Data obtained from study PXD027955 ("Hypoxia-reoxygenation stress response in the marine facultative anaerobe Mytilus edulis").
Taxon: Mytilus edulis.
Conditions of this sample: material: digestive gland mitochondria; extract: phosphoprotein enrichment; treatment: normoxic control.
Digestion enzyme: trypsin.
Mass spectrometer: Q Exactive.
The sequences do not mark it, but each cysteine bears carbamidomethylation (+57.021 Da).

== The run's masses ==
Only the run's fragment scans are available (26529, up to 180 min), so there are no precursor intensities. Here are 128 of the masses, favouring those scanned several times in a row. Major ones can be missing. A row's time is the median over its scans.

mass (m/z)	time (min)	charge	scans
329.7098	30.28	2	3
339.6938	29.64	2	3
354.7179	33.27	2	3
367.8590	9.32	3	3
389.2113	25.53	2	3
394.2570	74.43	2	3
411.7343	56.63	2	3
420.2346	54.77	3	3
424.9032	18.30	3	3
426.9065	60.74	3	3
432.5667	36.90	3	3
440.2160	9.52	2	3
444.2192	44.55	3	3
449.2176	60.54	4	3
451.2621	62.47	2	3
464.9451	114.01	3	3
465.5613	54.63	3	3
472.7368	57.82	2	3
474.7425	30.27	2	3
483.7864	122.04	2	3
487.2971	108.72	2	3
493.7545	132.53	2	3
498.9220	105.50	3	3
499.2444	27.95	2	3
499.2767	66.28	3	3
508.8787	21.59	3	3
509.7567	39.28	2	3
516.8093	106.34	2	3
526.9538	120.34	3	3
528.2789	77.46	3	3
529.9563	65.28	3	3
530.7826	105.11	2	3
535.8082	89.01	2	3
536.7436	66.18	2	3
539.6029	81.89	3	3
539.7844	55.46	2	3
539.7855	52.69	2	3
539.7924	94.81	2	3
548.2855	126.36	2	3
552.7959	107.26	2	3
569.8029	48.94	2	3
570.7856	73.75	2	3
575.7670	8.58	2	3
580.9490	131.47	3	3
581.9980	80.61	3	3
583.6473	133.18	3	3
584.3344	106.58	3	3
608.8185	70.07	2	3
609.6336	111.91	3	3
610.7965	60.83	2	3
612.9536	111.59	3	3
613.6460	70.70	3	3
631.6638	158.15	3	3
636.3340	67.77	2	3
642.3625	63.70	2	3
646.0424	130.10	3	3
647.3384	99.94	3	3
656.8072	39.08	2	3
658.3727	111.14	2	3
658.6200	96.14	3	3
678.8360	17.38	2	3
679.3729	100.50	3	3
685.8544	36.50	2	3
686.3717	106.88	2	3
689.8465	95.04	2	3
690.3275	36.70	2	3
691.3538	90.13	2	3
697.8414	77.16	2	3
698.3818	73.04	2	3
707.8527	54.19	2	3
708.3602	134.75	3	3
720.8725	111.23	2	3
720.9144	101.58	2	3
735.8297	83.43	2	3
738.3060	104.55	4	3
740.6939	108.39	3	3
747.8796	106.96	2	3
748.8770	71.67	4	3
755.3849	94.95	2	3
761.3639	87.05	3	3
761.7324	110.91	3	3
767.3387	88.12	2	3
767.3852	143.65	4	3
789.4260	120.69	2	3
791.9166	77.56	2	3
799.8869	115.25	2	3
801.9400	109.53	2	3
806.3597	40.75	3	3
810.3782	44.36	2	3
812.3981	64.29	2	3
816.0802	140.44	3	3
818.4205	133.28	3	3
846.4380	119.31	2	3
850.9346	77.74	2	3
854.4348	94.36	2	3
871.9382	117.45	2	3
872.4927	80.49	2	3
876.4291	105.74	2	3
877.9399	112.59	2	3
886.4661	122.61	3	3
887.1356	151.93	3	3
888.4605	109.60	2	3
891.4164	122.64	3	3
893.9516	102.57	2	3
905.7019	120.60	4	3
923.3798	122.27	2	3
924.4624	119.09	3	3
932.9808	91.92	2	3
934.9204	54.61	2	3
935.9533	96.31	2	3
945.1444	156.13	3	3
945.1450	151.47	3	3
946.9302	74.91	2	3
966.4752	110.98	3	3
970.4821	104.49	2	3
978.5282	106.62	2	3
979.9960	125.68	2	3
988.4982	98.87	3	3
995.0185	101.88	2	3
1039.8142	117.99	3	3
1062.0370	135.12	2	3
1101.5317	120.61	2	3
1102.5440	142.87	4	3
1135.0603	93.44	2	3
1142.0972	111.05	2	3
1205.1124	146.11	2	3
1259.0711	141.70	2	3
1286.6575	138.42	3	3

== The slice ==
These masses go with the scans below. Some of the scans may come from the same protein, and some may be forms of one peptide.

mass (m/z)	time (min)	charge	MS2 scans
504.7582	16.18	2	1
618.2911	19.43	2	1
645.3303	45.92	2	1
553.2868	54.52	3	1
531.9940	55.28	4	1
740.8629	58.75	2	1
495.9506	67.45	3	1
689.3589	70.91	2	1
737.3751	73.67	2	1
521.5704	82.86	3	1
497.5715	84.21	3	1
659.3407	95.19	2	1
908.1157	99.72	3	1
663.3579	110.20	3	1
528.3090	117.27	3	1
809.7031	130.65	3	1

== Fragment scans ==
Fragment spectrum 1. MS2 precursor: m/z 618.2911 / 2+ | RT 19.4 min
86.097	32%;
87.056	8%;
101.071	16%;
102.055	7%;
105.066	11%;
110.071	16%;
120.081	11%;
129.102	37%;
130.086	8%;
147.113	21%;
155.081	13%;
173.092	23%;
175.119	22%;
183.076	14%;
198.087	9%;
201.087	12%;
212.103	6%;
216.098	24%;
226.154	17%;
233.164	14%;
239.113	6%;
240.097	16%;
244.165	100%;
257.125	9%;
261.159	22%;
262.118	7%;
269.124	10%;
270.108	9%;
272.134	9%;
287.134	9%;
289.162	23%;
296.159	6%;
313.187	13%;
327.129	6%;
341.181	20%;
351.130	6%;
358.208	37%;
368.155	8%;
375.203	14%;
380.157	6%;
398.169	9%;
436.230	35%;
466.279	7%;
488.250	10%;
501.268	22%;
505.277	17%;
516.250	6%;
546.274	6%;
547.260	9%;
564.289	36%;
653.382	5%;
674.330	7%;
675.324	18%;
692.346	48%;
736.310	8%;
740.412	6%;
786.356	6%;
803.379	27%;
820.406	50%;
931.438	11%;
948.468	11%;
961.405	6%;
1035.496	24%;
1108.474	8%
Fragment matches:
  175.12 y1 +R
  289.16 y2 +N
  436.23 y3 +F
  564.29 y4 +Q
  692.35 y5 +Q
  820.41 y6 +Q
  948.47 y7 +Q
  1035.50 y8 +S
  201.09 b2 +EA
  272.13 y2-NH3
  546.27 y4-H2O
  547.26 y4-NH3
  675.32 y5-NH3
  803.38 y6-NH3
  931.44 y7-NH3
  183.08 b2-H2O
  270.11 b3-H2O
  398.17 b4-H2O
  102.06 a1
  173.09 a2
  269.12 ASQ-H2O internal
  287.13 ASQ internal
  87.06 imm(N)
  101.07 imm(Q)
  120.08 imm(F)
Possible identities:
1) EASQQQQFNR - secure
From: SPTA (MEDL_68691, A0A8S3VPY6)

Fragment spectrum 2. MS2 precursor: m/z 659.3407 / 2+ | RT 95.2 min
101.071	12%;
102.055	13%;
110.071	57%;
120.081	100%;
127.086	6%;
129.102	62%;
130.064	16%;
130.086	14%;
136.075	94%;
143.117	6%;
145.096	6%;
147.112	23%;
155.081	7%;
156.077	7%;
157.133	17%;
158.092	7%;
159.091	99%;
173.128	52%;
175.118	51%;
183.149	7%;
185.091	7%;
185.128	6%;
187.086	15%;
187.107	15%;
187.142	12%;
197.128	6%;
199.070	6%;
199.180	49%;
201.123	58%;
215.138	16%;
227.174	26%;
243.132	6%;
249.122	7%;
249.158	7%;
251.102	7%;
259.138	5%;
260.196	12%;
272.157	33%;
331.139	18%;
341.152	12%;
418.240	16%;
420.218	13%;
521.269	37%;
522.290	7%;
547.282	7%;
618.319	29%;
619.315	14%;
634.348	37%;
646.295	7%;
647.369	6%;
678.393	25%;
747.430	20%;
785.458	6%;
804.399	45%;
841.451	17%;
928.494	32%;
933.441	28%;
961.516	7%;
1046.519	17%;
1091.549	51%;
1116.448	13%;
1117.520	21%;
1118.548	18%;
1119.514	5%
Fragment matches:
  175.12 y1 +R
  418.24 y4 +SGV
  547.28 y5 +E
  618.32 y6 +A
  804.40 y7 +W
  933.44 y8 +E
  1046.52 y9 +L
  201.12 b2 +SL
  272.16 b3 +A
  158.09 y1-NH3
  173.13 a2
  102.06 imm(E)
  159.09 imm(W)
Possible identities:
1) SLALEWAESGVR - secure
From: Peroxisomal trans-2-enoyl-CoA reductase (MEDL_38886, A0A8S3T5D4)

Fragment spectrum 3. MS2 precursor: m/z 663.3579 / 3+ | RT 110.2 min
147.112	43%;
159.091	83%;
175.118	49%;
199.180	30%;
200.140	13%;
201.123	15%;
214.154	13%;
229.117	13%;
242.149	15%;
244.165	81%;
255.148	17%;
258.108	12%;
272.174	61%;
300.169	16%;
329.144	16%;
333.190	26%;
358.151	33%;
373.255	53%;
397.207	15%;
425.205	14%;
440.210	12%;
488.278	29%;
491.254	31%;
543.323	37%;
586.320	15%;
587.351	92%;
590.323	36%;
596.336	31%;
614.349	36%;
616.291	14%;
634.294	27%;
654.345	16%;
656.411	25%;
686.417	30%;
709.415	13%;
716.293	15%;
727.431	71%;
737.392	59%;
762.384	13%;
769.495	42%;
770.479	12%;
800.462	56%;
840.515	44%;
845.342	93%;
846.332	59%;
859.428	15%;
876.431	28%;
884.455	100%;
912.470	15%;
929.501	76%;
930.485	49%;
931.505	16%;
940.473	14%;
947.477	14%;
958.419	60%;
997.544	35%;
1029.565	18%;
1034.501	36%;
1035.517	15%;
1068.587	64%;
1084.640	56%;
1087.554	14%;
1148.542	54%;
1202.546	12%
Fragment matches:
  147.11 y1 +K
  333.19 y2 +W
  634.29 y4 +DW
  762.38 y5 +K
  876.43 y6 +N
  947.48 y7 +A
  1034.50 y8 +S
  1148.54 y9 +N
  930.49 y16++
  614.35 b6
  727.43 b7 +L
  840.52 b8 +L
  616.29 y4-H2O
  596.34 b6-H2O
  709.42 b7-H2O
  912.47 b16-H2O++
  159.09 imm(W)
Possible identities:
1) KGDVLTLLNSANKDWWK - secure
From: SPTA (MEDL_68691, A0A8S3VPY6)
Likely interfering peptide: GHYTEGAELVENVVDVVR (3+, m/z 662.67): y1 175.12, b3 358.15, y3 373.26, y4 488.28, y5 587.35, y6 686.42, b7 716.29, y7 800.46, b8 845.34, y8 929.50, b9 958.42

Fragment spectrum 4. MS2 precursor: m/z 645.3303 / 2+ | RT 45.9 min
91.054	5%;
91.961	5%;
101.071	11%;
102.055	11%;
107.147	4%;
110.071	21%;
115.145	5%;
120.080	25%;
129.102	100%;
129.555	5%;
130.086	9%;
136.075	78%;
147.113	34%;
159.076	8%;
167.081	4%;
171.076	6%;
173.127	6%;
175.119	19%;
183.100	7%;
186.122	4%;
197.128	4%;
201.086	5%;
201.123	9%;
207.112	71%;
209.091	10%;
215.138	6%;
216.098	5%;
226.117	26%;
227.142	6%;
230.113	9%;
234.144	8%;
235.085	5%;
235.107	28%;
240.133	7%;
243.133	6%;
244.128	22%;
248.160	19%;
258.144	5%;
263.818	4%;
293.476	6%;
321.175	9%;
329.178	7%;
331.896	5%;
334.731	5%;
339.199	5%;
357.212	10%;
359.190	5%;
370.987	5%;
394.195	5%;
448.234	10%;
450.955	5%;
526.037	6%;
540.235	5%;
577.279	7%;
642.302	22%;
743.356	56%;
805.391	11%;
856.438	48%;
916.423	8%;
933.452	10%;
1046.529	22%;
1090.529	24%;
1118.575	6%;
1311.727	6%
Fragment matches:
  147.11 y1 +K
  248.16 y2 +T
  448.23 y4 +AE
  577.28 y5 +E
  805.39 y7 +EV
  933.45 y8 +Q
  1046.53 y9 +I
  244.13 b2 +DK
  357.21 b3 +I
  129.10 y1-H2O
  130.09 y1-NH3
  359.19 y3-H2O
  394.20 y7-H2O++
  916.42 y8-NH3
  226.12 b2-H2O
  339.20 b3-H2O
  101.07 imm(Q)
  102.06 imm(E)
Possible identities:
1) DKIQEVEAETK - secure
From: Uncharacterized protein (MEDL_21085, A0A8S3RF65)

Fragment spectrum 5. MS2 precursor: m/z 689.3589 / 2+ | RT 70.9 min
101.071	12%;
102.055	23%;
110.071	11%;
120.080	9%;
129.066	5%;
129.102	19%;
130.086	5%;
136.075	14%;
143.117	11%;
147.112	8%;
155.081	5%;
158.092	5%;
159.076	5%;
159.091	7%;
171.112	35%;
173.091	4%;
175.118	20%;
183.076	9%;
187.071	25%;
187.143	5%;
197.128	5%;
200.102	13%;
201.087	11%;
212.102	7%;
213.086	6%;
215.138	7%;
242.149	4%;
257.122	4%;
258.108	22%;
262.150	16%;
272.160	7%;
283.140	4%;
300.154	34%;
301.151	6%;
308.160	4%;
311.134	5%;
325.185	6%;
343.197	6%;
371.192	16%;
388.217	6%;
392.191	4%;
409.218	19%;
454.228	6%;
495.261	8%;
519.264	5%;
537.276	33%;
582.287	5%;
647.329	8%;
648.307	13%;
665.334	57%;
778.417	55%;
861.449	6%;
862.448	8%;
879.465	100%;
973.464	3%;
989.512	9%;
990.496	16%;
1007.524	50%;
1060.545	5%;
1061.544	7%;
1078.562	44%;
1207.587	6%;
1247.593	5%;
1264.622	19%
Fragment matches:
  175.12 y1 +R
  262.15 y2 +S
  409.22 y3 +F
  537.28 y4 +Q
  665.33 y5 +Q
  778.42 y6 +L
  879.47 y7 +T
  1007.52 y8 +Q
  1078.56 y9 +A
  1264.62 y11 +GE
  171.11 b2 +LG
  300.15 b3 +E
  371.19 b4 +A
  158.09 y1-NH3
  392.19 y3-NH3
  519.26 y4-H2O
  647.33 y5-H2O
  648.31 y5-NH3
  861.45 y7-H2O
  989.51 y8-H2O
  990.50 y8-NH3
  495.26 y8-H2O++
  1060.55 y9-H2O
  1247.59 y11-NH3
  582.29 b6-H2O
  143.12 a2
  272.16 a3
  343.20 a4
  159.08 GE-CO internal
  173.09 EA-CO internal
  183.08 EA-H2O internal
  187.07 GE internal
  187.14 TL-CO internal
  197.13 TL-H2O internal
  200.10 AQ internal
  201.09 EA internal
  215.14 TL internal
  242.15 LQ internal
  257.12 QQ internal
  258.11 GEA internal
  283.14 AQT-H2O internal
  301.15 AQT internal
  101.07 imm(Q)
  102.06 imm(E)
  120.08 imm(F)
Possible identities:
1) LGEAQTLQQFSR - secure
From: SPTA (MEDL_68691, A0A8S3VPY6)

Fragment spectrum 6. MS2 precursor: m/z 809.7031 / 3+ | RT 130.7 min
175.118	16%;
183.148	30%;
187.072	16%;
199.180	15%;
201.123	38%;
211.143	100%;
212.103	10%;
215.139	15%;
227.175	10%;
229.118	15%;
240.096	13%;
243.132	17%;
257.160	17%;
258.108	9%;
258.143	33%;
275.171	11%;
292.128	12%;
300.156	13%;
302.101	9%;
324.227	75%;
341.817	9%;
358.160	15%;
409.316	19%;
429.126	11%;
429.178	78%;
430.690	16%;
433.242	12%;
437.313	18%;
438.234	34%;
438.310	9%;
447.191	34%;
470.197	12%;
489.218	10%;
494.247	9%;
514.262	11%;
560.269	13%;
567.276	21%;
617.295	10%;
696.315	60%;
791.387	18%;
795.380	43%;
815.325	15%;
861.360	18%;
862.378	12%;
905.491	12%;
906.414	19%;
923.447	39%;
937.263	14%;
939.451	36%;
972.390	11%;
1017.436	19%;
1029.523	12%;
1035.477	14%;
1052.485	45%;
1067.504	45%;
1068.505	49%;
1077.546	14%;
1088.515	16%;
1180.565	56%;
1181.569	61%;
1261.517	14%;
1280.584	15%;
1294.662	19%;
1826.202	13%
Fragment matches:
  275.17 y2 +QK
  438.23 y3 +Y
  567.28 y4 +E
  696.32 y5 +E
  795.38 y6 +V
  923.45 y7 +Q
  1052.49 y8 +E
  1280.58 y10 +DL
  187.07 b2 +EG
  300.16 b3 +I
  447.19 b4 +M[Oxidation]
  560.27 b5 +I
  617.30 b6 +G
  861.36 b8 +ED
  1017.44 b10 +VG
  1261.52 b12 +ED
  257.16 y2-H2O
  258.14 y2-NH3
  906.41 y7-NH3
  1035.48 y8-NH3
  429.18 b4-H2O
  358.16 EDL internal
Possible identities:
1) EGIM[Oxidation]IGEDVGEDLEQVEEYQK as its M+1 isotope - secure
From: SPTA (MEDL_68691, A0A8S3VPY6)

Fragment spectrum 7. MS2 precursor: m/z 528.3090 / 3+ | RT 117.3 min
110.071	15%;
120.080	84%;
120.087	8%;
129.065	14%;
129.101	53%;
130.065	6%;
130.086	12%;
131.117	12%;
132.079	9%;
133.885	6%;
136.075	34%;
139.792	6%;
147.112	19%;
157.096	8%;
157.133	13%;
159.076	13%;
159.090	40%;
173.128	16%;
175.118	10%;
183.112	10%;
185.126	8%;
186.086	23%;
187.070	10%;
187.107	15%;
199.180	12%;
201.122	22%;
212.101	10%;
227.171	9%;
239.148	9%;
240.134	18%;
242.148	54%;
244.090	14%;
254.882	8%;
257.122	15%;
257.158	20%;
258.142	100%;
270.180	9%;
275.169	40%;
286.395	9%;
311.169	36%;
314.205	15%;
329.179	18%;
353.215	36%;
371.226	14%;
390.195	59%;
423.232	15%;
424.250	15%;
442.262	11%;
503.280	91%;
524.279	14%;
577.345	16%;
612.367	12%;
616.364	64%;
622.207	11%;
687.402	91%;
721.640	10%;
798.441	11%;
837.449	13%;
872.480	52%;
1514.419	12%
Fragment matches:
  147.11 y1 +K
  275.17 y2 +Q
  390.20 y3 +D
  503.28 y4 +I
  616.36 y5 +L
  687.40 y6 +A
  872.48 y8 +GQ
  242.15 b2 +LQ
  329.18 b3 +S
  442.26 b4 +L
  612.37 b6 +LG
  129.10 y1-H2O
  130.09 y1-NH3
  257.16 y2-H2O
  258.14 y2-NH3
  798.44 y7-NH3
  311.17 b3-H2O
  424.25 b4-H2O
  157.10 GV internal
  157.13 AL-CO internal
  173.13 SL-CO internal
  183.11 SL-H2O internal
  185.13 AL internal
  186.09 GQ internal
  201.12 SL internal
  244.09 DQ internal
  257.12 GQA internal
  270.18 LGV internal
  314.21 SLL internal
  371.23 SLLG internal
Possible identities:
1) LQSLLGVGQALIDQK - secure
From: SPTA (MEDL_68691, A0A8S3VPY6)

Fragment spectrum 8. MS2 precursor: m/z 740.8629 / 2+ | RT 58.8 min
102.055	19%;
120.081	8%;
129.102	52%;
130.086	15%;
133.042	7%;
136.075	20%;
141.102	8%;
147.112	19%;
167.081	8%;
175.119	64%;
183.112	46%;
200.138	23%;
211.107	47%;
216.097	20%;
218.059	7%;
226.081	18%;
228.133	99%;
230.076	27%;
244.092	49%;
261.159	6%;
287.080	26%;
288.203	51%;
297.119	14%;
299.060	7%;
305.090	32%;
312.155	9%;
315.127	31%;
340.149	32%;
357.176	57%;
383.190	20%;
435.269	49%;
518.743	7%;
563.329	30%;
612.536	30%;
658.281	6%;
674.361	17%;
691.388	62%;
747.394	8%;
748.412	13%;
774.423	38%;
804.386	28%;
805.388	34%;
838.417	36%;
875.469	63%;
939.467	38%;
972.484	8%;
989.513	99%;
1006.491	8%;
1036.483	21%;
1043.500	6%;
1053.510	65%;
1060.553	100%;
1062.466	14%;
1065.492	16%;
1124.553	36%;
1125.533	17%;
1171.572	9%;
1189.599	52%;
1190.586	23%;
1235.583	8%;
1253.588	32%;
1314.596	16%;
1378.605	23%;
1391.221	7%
Fragment matches:
  175.12 y1 +R
  288.20 y2 +L
  435.27 y3 +F
  563.33 y4 +Q
  691.39 y5 +Q
  838.42 y6 +M[Oxidation]
  939.47 y7 +T
  1053.51 y8 +N
  1124.55 y9 +A
  1253.59 y10 +E
  228.13 b2 +LN
  357.18 b3 +E
  674.36 y5-NH3
  774.42 y6-CH4SO
  875.47 y7-CH4SO
  989.51 y8-CH4SO
  1036.48 y8-NH3
  518.74 y8-NH3++
  1060.55 y9-CH4SO
  1189.60 y10-CH4SO
  1235.58 y10-H2O
  211.11 b2-NH3
  340.15 b3-NH3
  200.14 a2
  216.10 NT internal
  226.08 NE-H2O internal
  244.09 NE internal
  261.16 FL internal
  297.12 NEA-H2O internal
  315.13 NEA internal
  102.06 imm(E)
  120.08 imm(F)
Possible identities:
1) LNEANTM[Oxidation]QQFLR - secure
From: SPTA (MEDL_68691, A0A8S3VPY6)

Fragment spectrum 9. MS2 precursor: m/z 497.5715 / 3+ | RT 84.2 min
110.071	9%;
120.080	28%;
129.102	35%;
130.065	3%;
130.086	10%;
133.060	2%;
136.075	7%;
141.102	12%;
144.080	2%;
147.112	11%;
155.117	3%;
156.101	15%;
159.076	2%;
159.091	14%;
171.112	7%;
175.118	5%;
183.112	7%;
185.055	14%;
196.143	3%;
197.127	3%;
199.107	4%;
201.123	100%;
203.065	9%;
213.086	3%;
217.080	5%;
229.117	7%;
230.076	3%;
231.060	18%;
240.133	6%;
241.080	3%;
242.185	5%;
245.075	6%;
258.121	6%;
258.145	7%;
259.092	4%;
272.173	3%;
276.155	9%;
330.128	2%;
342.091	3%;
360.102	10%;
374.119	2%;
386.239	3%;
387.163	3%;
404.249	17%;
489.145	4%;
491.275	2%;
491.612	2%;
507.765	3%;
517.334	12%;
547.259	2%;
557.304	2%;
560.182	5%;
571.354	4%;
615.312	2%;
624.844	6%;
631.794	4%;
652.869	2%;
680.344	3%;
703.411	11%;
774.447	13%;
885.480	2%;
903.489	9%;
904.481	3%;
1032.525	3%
Fragment matches:
  147.11 y1 +K
  276.16 y2 +E
  404.25 y3 +K
  517.33 y4 +I
  703.41 y5 +W
  774.45 y6 +A
  903.49 y7 +E
  1032.53 y8 +E
  631.79 y10++ +DD
  229.12 b2 +DI
  129.10 y1-H2O
  130.09 y1-NH3
  258.15 y2-H2O
  386.24 y3-H2O
  885.48 y7-H2O
  507.77 y8-H2O++
  201.12 a2
  203.07 DD-CO internal
  217.08 DE-CO internal
  231.06 DD internal
  241.08 EE-H2O internal
  242.19 IK internal
  245.08 DE internal
  258.12 AW internal
  259.09 EE internal
  330.13 EEA internal
  342.09 DDE-H2O internal
  360.10 DDE internal
  374.12 DEE internal
  387.16 EAW internal
  489.15 DDEE internal
  557.30 WIKE internal
  159.09 imm(W)
Possible identities:
1) DIDDEEAWIKEK - secure
From: SPTA (MEDL_68691, A0A8S3VPY6)

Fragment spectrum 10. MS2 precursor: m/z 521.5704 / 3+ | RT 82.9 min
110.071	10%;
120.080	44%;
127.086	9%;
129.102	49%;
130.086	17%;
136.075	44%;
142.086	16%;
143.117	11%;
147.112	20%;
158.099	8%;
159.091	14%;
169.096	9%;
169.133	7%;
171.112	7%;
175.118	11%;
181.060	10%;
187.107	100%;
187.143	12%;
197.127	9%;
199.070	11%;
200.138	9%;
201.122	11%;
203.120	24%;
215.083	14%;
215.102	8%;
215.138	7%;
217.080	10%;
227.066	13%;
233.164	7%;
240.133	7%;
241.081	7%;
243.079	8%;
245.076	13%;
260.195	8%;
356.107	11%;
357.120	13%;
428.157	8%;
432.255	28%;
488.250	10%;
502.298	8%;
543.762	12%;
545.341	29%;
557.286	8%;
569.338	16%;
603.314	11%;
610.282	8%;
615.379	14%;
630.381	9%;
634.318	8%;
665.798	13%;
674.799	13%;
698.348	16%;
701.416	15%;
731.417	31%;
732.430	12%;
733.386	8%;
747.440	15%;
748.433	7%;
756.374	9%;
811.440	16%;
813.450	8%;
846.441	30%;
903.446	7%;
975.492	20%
Fragment matches:
  147.11 y1 +K
  432.26 y3 +RE
  545.34 y4 +I
  731.42 y5 +W
  846.44 y6 +D
  975.49 y7 +E
  488.25 y7++
  610.28 y9++ +DE
  674.80 y10++ +E
  215.10 b2 +DV
  129.10 y1-H2O
  130.09 y1-NH3
  543.76 y8-H2O++
  665.80 y10-H2O++
  187.11 a2
  159.09 imm(W)
Possible identities:
1) DVEDEEDWIREK - secure
From: SPTA (MEDL_68691, A0A8S3VPY6)

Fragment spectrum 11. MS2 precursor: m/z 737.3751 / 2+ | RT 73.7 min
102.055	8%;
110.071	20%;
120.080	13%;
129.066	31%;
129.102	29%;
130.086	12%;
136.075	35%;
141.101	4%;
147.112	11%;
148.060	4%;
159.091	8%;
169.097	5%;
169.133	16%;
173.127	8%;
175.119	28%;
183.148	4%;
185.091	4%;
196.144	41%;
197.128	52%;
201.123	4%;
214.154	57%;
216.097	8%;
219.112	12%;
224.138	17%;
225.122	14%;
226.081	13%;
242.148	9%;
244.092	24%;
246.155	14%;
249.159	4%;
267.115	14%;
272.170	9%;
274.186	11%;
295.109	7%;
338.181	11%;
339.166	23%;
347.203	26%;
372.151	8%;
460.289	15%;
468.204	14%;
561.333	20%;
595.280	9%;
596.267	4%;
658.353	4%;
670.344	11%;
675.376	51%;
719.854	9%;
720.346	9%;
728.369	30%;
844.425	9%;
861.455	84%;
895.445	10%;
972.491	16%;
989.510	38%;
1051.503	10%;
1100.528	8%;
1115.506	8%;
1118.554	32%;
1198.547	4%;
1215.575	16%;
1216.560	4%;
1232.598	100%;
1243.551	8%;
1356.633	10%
Fragment matches:
  175.12 y1 +R
  246.16 y2 +A
  347.20 y3 +T
  460.29 y4 +L
  561.33 y5 +T
  675.38 y6 +N
  861.46 y7 +W
  989.51 y8 +Q
  1118.55 y9 +E
  1232.60 y10 +N
  242.15 b2 +QI
  658.35 y6-NH3
  844.43 y7-NH3
  972.49 y8-NH3
  1215.58 y10-NH3
  224.14 b2-H2O
  225.12 b2-NH3
  338.18 b3-H2O
  339.17 b3-NH3
  468.20 b4-NH3
  595.28 b5-H2O
  596.27 b5-NH3
  214.15 a2
  728.37 p-H2O++
  216.10 NT internal
  226.08 NE-H2O internal
  244.09 NE internal
  372.15 NEQ internal
  102.06 imm(E)
  159.09 imm(W)
Possible identities:
1) QINEQWNTLTAR - secure
From: SPTA (MEDL_68691, A0A8S3VPY6)

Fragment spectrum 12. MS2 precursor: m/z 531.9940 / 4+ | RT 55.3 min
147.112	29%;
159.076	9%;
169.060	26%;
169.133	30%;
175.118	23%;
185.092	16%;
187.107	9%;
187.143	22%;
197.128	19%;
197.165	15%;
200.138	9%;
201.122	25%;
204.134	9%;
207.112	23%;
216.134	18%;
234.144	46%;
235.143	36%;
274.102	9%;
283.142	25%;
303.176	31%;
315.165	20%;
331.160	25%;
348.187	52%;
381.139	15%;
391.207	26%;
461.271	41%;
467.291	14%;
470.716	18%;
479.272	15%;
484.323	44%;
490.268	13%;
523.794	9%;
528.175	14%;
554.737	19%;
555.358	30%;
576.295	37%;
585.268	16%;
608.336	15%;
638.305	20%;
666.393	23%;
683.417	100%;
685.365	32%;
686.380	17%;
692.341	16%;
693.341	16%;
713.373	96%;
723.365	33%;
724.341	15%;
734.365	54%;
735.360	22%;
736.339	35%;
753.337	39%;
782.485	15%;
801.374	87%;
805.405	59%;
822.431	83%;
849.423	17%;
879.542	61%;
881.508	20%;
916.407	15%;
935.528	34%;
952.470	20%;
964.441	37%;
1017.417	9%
Fragment matches:
  147.11 y1 +K
  234.14 y2 +S
  348.19 y3 +N
  461.27 y4 +I
  576.30 y5 +D
  734.37 y7 +SA
  805.41 y8 +A
  952.47 y9 +F
  724.34 y13++
  216.13 y2-H2O
  331.16 y3-NH3
  315.17 y6-H2O++
  169.06 b2-H2O
  1017.42 b9-H2O
  159.08 a2
  274.10 SAD internal
  490.27 TM[Oxidation]IK internal
Possible identities:
1) EGETM[Oxidation]IKDDHFASADINSK as its M+1 isotope - secure
From: SPTA (MEDL_68691, A0A8S3VPY6)

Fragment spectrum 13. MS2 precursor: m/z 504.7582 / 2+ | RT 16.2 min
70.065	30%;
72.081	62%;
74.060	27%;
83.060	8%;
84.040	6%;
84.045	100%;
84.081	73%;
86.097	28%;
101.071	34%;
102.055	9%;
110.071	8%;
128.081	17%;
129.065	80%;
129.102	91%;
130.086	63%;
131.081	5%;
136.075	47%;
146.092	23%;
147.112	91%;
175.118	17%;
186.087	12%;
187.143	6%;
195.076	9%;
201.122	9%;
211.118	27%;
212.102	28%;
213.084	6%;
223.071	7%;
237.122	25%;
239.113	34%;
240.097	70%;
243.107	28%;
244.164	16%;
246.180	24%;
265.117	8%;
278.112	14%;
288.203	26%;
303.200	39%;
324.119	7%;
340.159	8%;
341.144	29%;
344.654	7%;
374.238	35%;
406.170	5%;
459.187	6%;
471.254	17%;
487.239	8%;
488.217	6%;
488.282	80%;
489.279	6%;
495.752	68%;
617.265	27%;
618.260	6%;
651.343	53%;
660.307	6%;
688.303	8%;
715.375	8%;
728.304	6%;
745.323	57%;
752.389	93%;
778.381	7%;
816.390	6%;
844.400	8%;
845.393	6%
Fragment matches:
  147.11 y1 +K
  246.18 y2 +V
  303.20 y3 +G
  374.24 y4 +A
  488.28 y5 +N
  651.34 y6 +Y
  752.39 y7 +T
  129.10 y1-H2O
  130.09 y1-NH3
  471.25 y5-NH3
  239.11 b2-H2O
  240.10 b2-NH3
  340.16 b3-H2O
  341.14 b3-NH3
  617.27 b5-H2O
  688.30 b6-H2O
  745.32 b7-H2O
  101.07 a1
  495.75 p-H2O++
  129.07 AG internal
  186.09 NA internal
  237.12 TY-CO internal
  243.11 NAG internal
  265.12 TY internal
  278.11 YN internal
  406.17 YNAG internal
  72.08 imm(V)
  74.06 imm(T)
  84.05 imm(Q-NH3)
  84.08 imm(K-NH3)
  136.08 imm(Y)
Possible identities:
1) QQTYNAGVK - secure
From: SPTA (MEDL_68691, A0A8S3VPY6)

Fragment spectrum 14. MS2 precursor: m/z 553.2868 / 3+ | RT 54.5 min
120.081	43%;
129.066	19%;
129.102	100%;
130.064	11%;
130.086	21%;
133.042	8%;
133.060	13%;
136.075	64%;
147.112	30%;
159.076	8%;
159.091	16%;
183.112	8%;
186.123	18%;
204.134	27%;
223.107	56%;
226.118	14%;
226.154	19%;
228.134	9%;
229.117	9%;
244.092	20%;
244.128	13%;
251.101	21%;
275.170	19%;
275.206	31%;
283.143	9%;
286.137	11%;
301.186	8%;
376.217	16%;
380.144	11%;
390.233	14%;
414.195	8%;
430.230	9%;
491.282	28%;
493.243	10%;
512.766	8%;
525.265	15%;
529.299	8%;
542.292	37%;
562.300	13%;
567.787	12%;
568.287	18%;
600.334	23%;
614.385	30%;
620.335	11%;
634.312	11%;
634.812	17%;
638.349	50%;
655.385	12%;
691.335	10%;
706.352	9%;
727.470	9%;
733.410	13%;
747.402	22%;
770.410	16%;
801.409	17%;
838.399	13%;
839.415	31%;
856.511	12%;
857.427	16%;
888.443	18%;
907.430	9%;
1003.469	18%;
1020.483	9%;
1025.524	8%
Fragment matches:
  147.11 y1 +K
  275.21 y2 +K
  390.23 y3 +D
  491.28 y4 +T
  638.35 y5 +F
  801.41 y6 +Y
  888.44 y7 +S
  1003.47 y8 +D
  226.15 b2 +KP
  542.29 b5 +TTN
  857.43 b8 +LDS
  634.81 b11++ +YFT
  129.10 y1-H2O
  130.09 y1-NH3
  620.34 y5-H2O
  525.27 b5-NH3
  839.42 b8-H2O
  223.11 SY-CO internal
  228.13 NL internal
  229.12 LD internal
  244.13 DK internal
  251.10 SY internal
  414.20 PTTN internal
  430.23 TTNL internal
  120.08 imm(F)
  136.08 imm(Y)
Possible identities:
1) KPTTNLDSYFTDKK - favoured

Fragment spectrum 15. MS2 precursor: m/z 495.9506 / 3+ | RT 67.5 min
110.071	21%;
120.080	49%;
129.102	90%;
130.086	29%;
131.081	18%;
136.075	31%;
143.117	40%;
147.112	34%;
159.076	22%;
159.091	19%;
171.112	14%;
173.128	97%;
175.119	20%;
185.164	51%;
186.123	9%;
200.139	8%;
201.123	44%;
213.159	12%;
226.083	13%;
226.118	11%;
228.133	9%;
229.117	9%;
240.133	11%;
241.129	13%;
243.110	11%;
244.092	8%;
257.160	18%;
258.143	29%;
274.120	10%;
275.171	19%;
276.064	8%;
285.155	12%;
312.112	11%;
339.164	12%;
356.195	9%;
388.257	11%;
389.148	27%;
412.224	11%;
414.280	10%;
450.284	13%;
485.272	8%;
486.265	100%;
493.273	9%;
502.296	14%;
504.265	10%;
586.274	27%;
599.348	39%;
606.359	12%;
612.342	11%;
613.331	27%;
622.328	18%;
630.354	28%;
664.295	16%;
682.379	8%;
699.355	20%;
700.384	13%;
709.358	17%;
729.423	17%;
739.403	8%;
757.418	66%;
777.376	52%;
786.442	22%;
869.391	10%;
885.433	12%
Fragment matches:
  147.11 y1 +K
  275.17 y2 +Q
  388.26 y3 +L
  502.30 y4 +N
  630.35 y5 +Q
  729.42 y6 +V
  786.44 y7 +G
  186.12 b3++ +TRL
  486.27 b4 +D
  599.35 b5 +L
  757.42 b7 +TG
  129.10 y1-H2O
  130.09 y1-NH3
  257.16 y2-H2O
  258.14 y2-NH3
  485.27 y4-NH3
  613.33 y5-NH3
  241.13 b2-NH3
  682.38 b6-H2O
  739.40 b7-H2O
  285.16 GVQ internal
  356.20 QNL internal
Possible identities:
1) TRLDLTGVQNLQK - secure
From: SPTA (MEDL_68691, A0A8S3VPY6)

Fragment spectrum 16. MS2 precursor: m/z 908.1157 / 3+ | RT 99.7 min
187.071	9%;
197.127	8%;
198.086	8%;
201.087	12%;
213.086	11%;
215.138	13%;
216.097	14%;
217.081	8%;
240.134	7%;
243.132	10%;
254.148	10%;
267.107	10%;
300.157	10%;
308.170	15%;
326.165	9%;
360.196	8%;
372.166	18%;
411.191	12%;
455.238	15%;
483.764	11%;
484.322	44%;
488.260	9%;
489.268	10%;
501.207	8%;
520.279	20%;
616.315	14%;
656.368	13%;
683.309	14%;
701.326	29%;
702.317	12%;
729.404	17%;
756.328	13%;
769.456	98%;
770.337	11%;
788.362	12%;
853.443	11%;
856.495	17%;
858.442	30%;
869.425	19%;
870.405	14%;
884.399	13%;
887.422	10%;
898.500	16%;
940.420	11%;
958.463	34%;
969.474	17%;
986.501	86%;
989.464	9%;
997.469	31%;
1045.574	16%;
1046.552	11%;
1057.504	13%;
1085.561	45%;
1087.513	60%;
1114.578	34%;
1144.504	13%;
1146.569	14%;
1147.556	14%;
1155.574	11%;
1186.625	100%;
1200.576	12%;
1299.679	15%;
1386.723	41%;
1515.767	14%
Fragment matches: no assignments
Possible identities: no peptide assigned

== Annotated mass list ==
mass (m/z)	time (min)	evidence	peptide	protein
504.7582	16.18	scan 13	QQTYNAGVK	SPTA (A0A8S3VPY6)
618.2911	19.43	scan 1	EASQQQQFNR	SPTA (A0A8S3VPY6)
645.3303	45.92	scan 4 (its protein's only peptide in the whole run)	DKIQEVEAETK	Uncharacterized protein (A0A8S3RF65) (rests on one peptide)
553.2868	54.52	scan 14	KPTTNLDSYFTDKK (uncertain)	-
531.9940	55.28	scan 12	EGETM[Oxidation]IKDDHFASADINSK as its M+1 isotope	SPTA (A0A8S3VPY6)
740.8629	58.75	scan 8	LNEANTM[Oxidation]QQFLR	SPTA (A0A8S3VPY6)
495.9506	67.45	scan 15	TRLDLTGVQNLQK	SPTA (A0A8S3VPY6)
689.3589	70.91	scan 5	LGEAQTLQQFSR	SPTA (A0A8S3VPY6)
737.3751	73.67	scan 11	QINEQWNTLTAR	SPTA (A0A8S3VPY6)
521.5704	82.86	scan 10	DVEDEEDWIREK	SPTA (A0A8S3VPY6)
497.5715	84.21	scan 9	DIDDEEAWIKEK	SPTA (A0A8S3VPY6)
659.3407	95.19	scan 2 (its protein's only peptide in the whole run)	SLALEWAESGVR	Peroxisomal trans-2-enoyl-CoA reductase (A0A8S3T5D4) (rests on one peptide)
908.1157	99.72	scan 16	unknown	-
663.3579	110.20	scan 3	KGDVLTLLNSANKDWWK	SPTA (A0A8S3VPY6)
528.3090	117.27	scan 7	LQSLLGVGQALIDQK	SPTA (A0A8S3VPY6)
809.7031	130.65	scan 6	EGIM[Oxidation]IGEDVGEDLEQVEEYQK as its M+1 isotope	SPTA (A0A8S3VPY6)

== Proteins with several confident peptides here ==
- Scans 1, 3, 5, 6, 7, 8, 9, 10, 11, 12, 13 and 15: 12 peptides of SPTA (MEDL_68691, A0A8S3VPY6). These scans cover residues 710-719, 746-758, 832-843, 886-904, 1030-1046, 1130-1150, 1300-1311, 1456-1467, 1515-1529, 1569-1577 and 1645-1668 of its 1793 residues.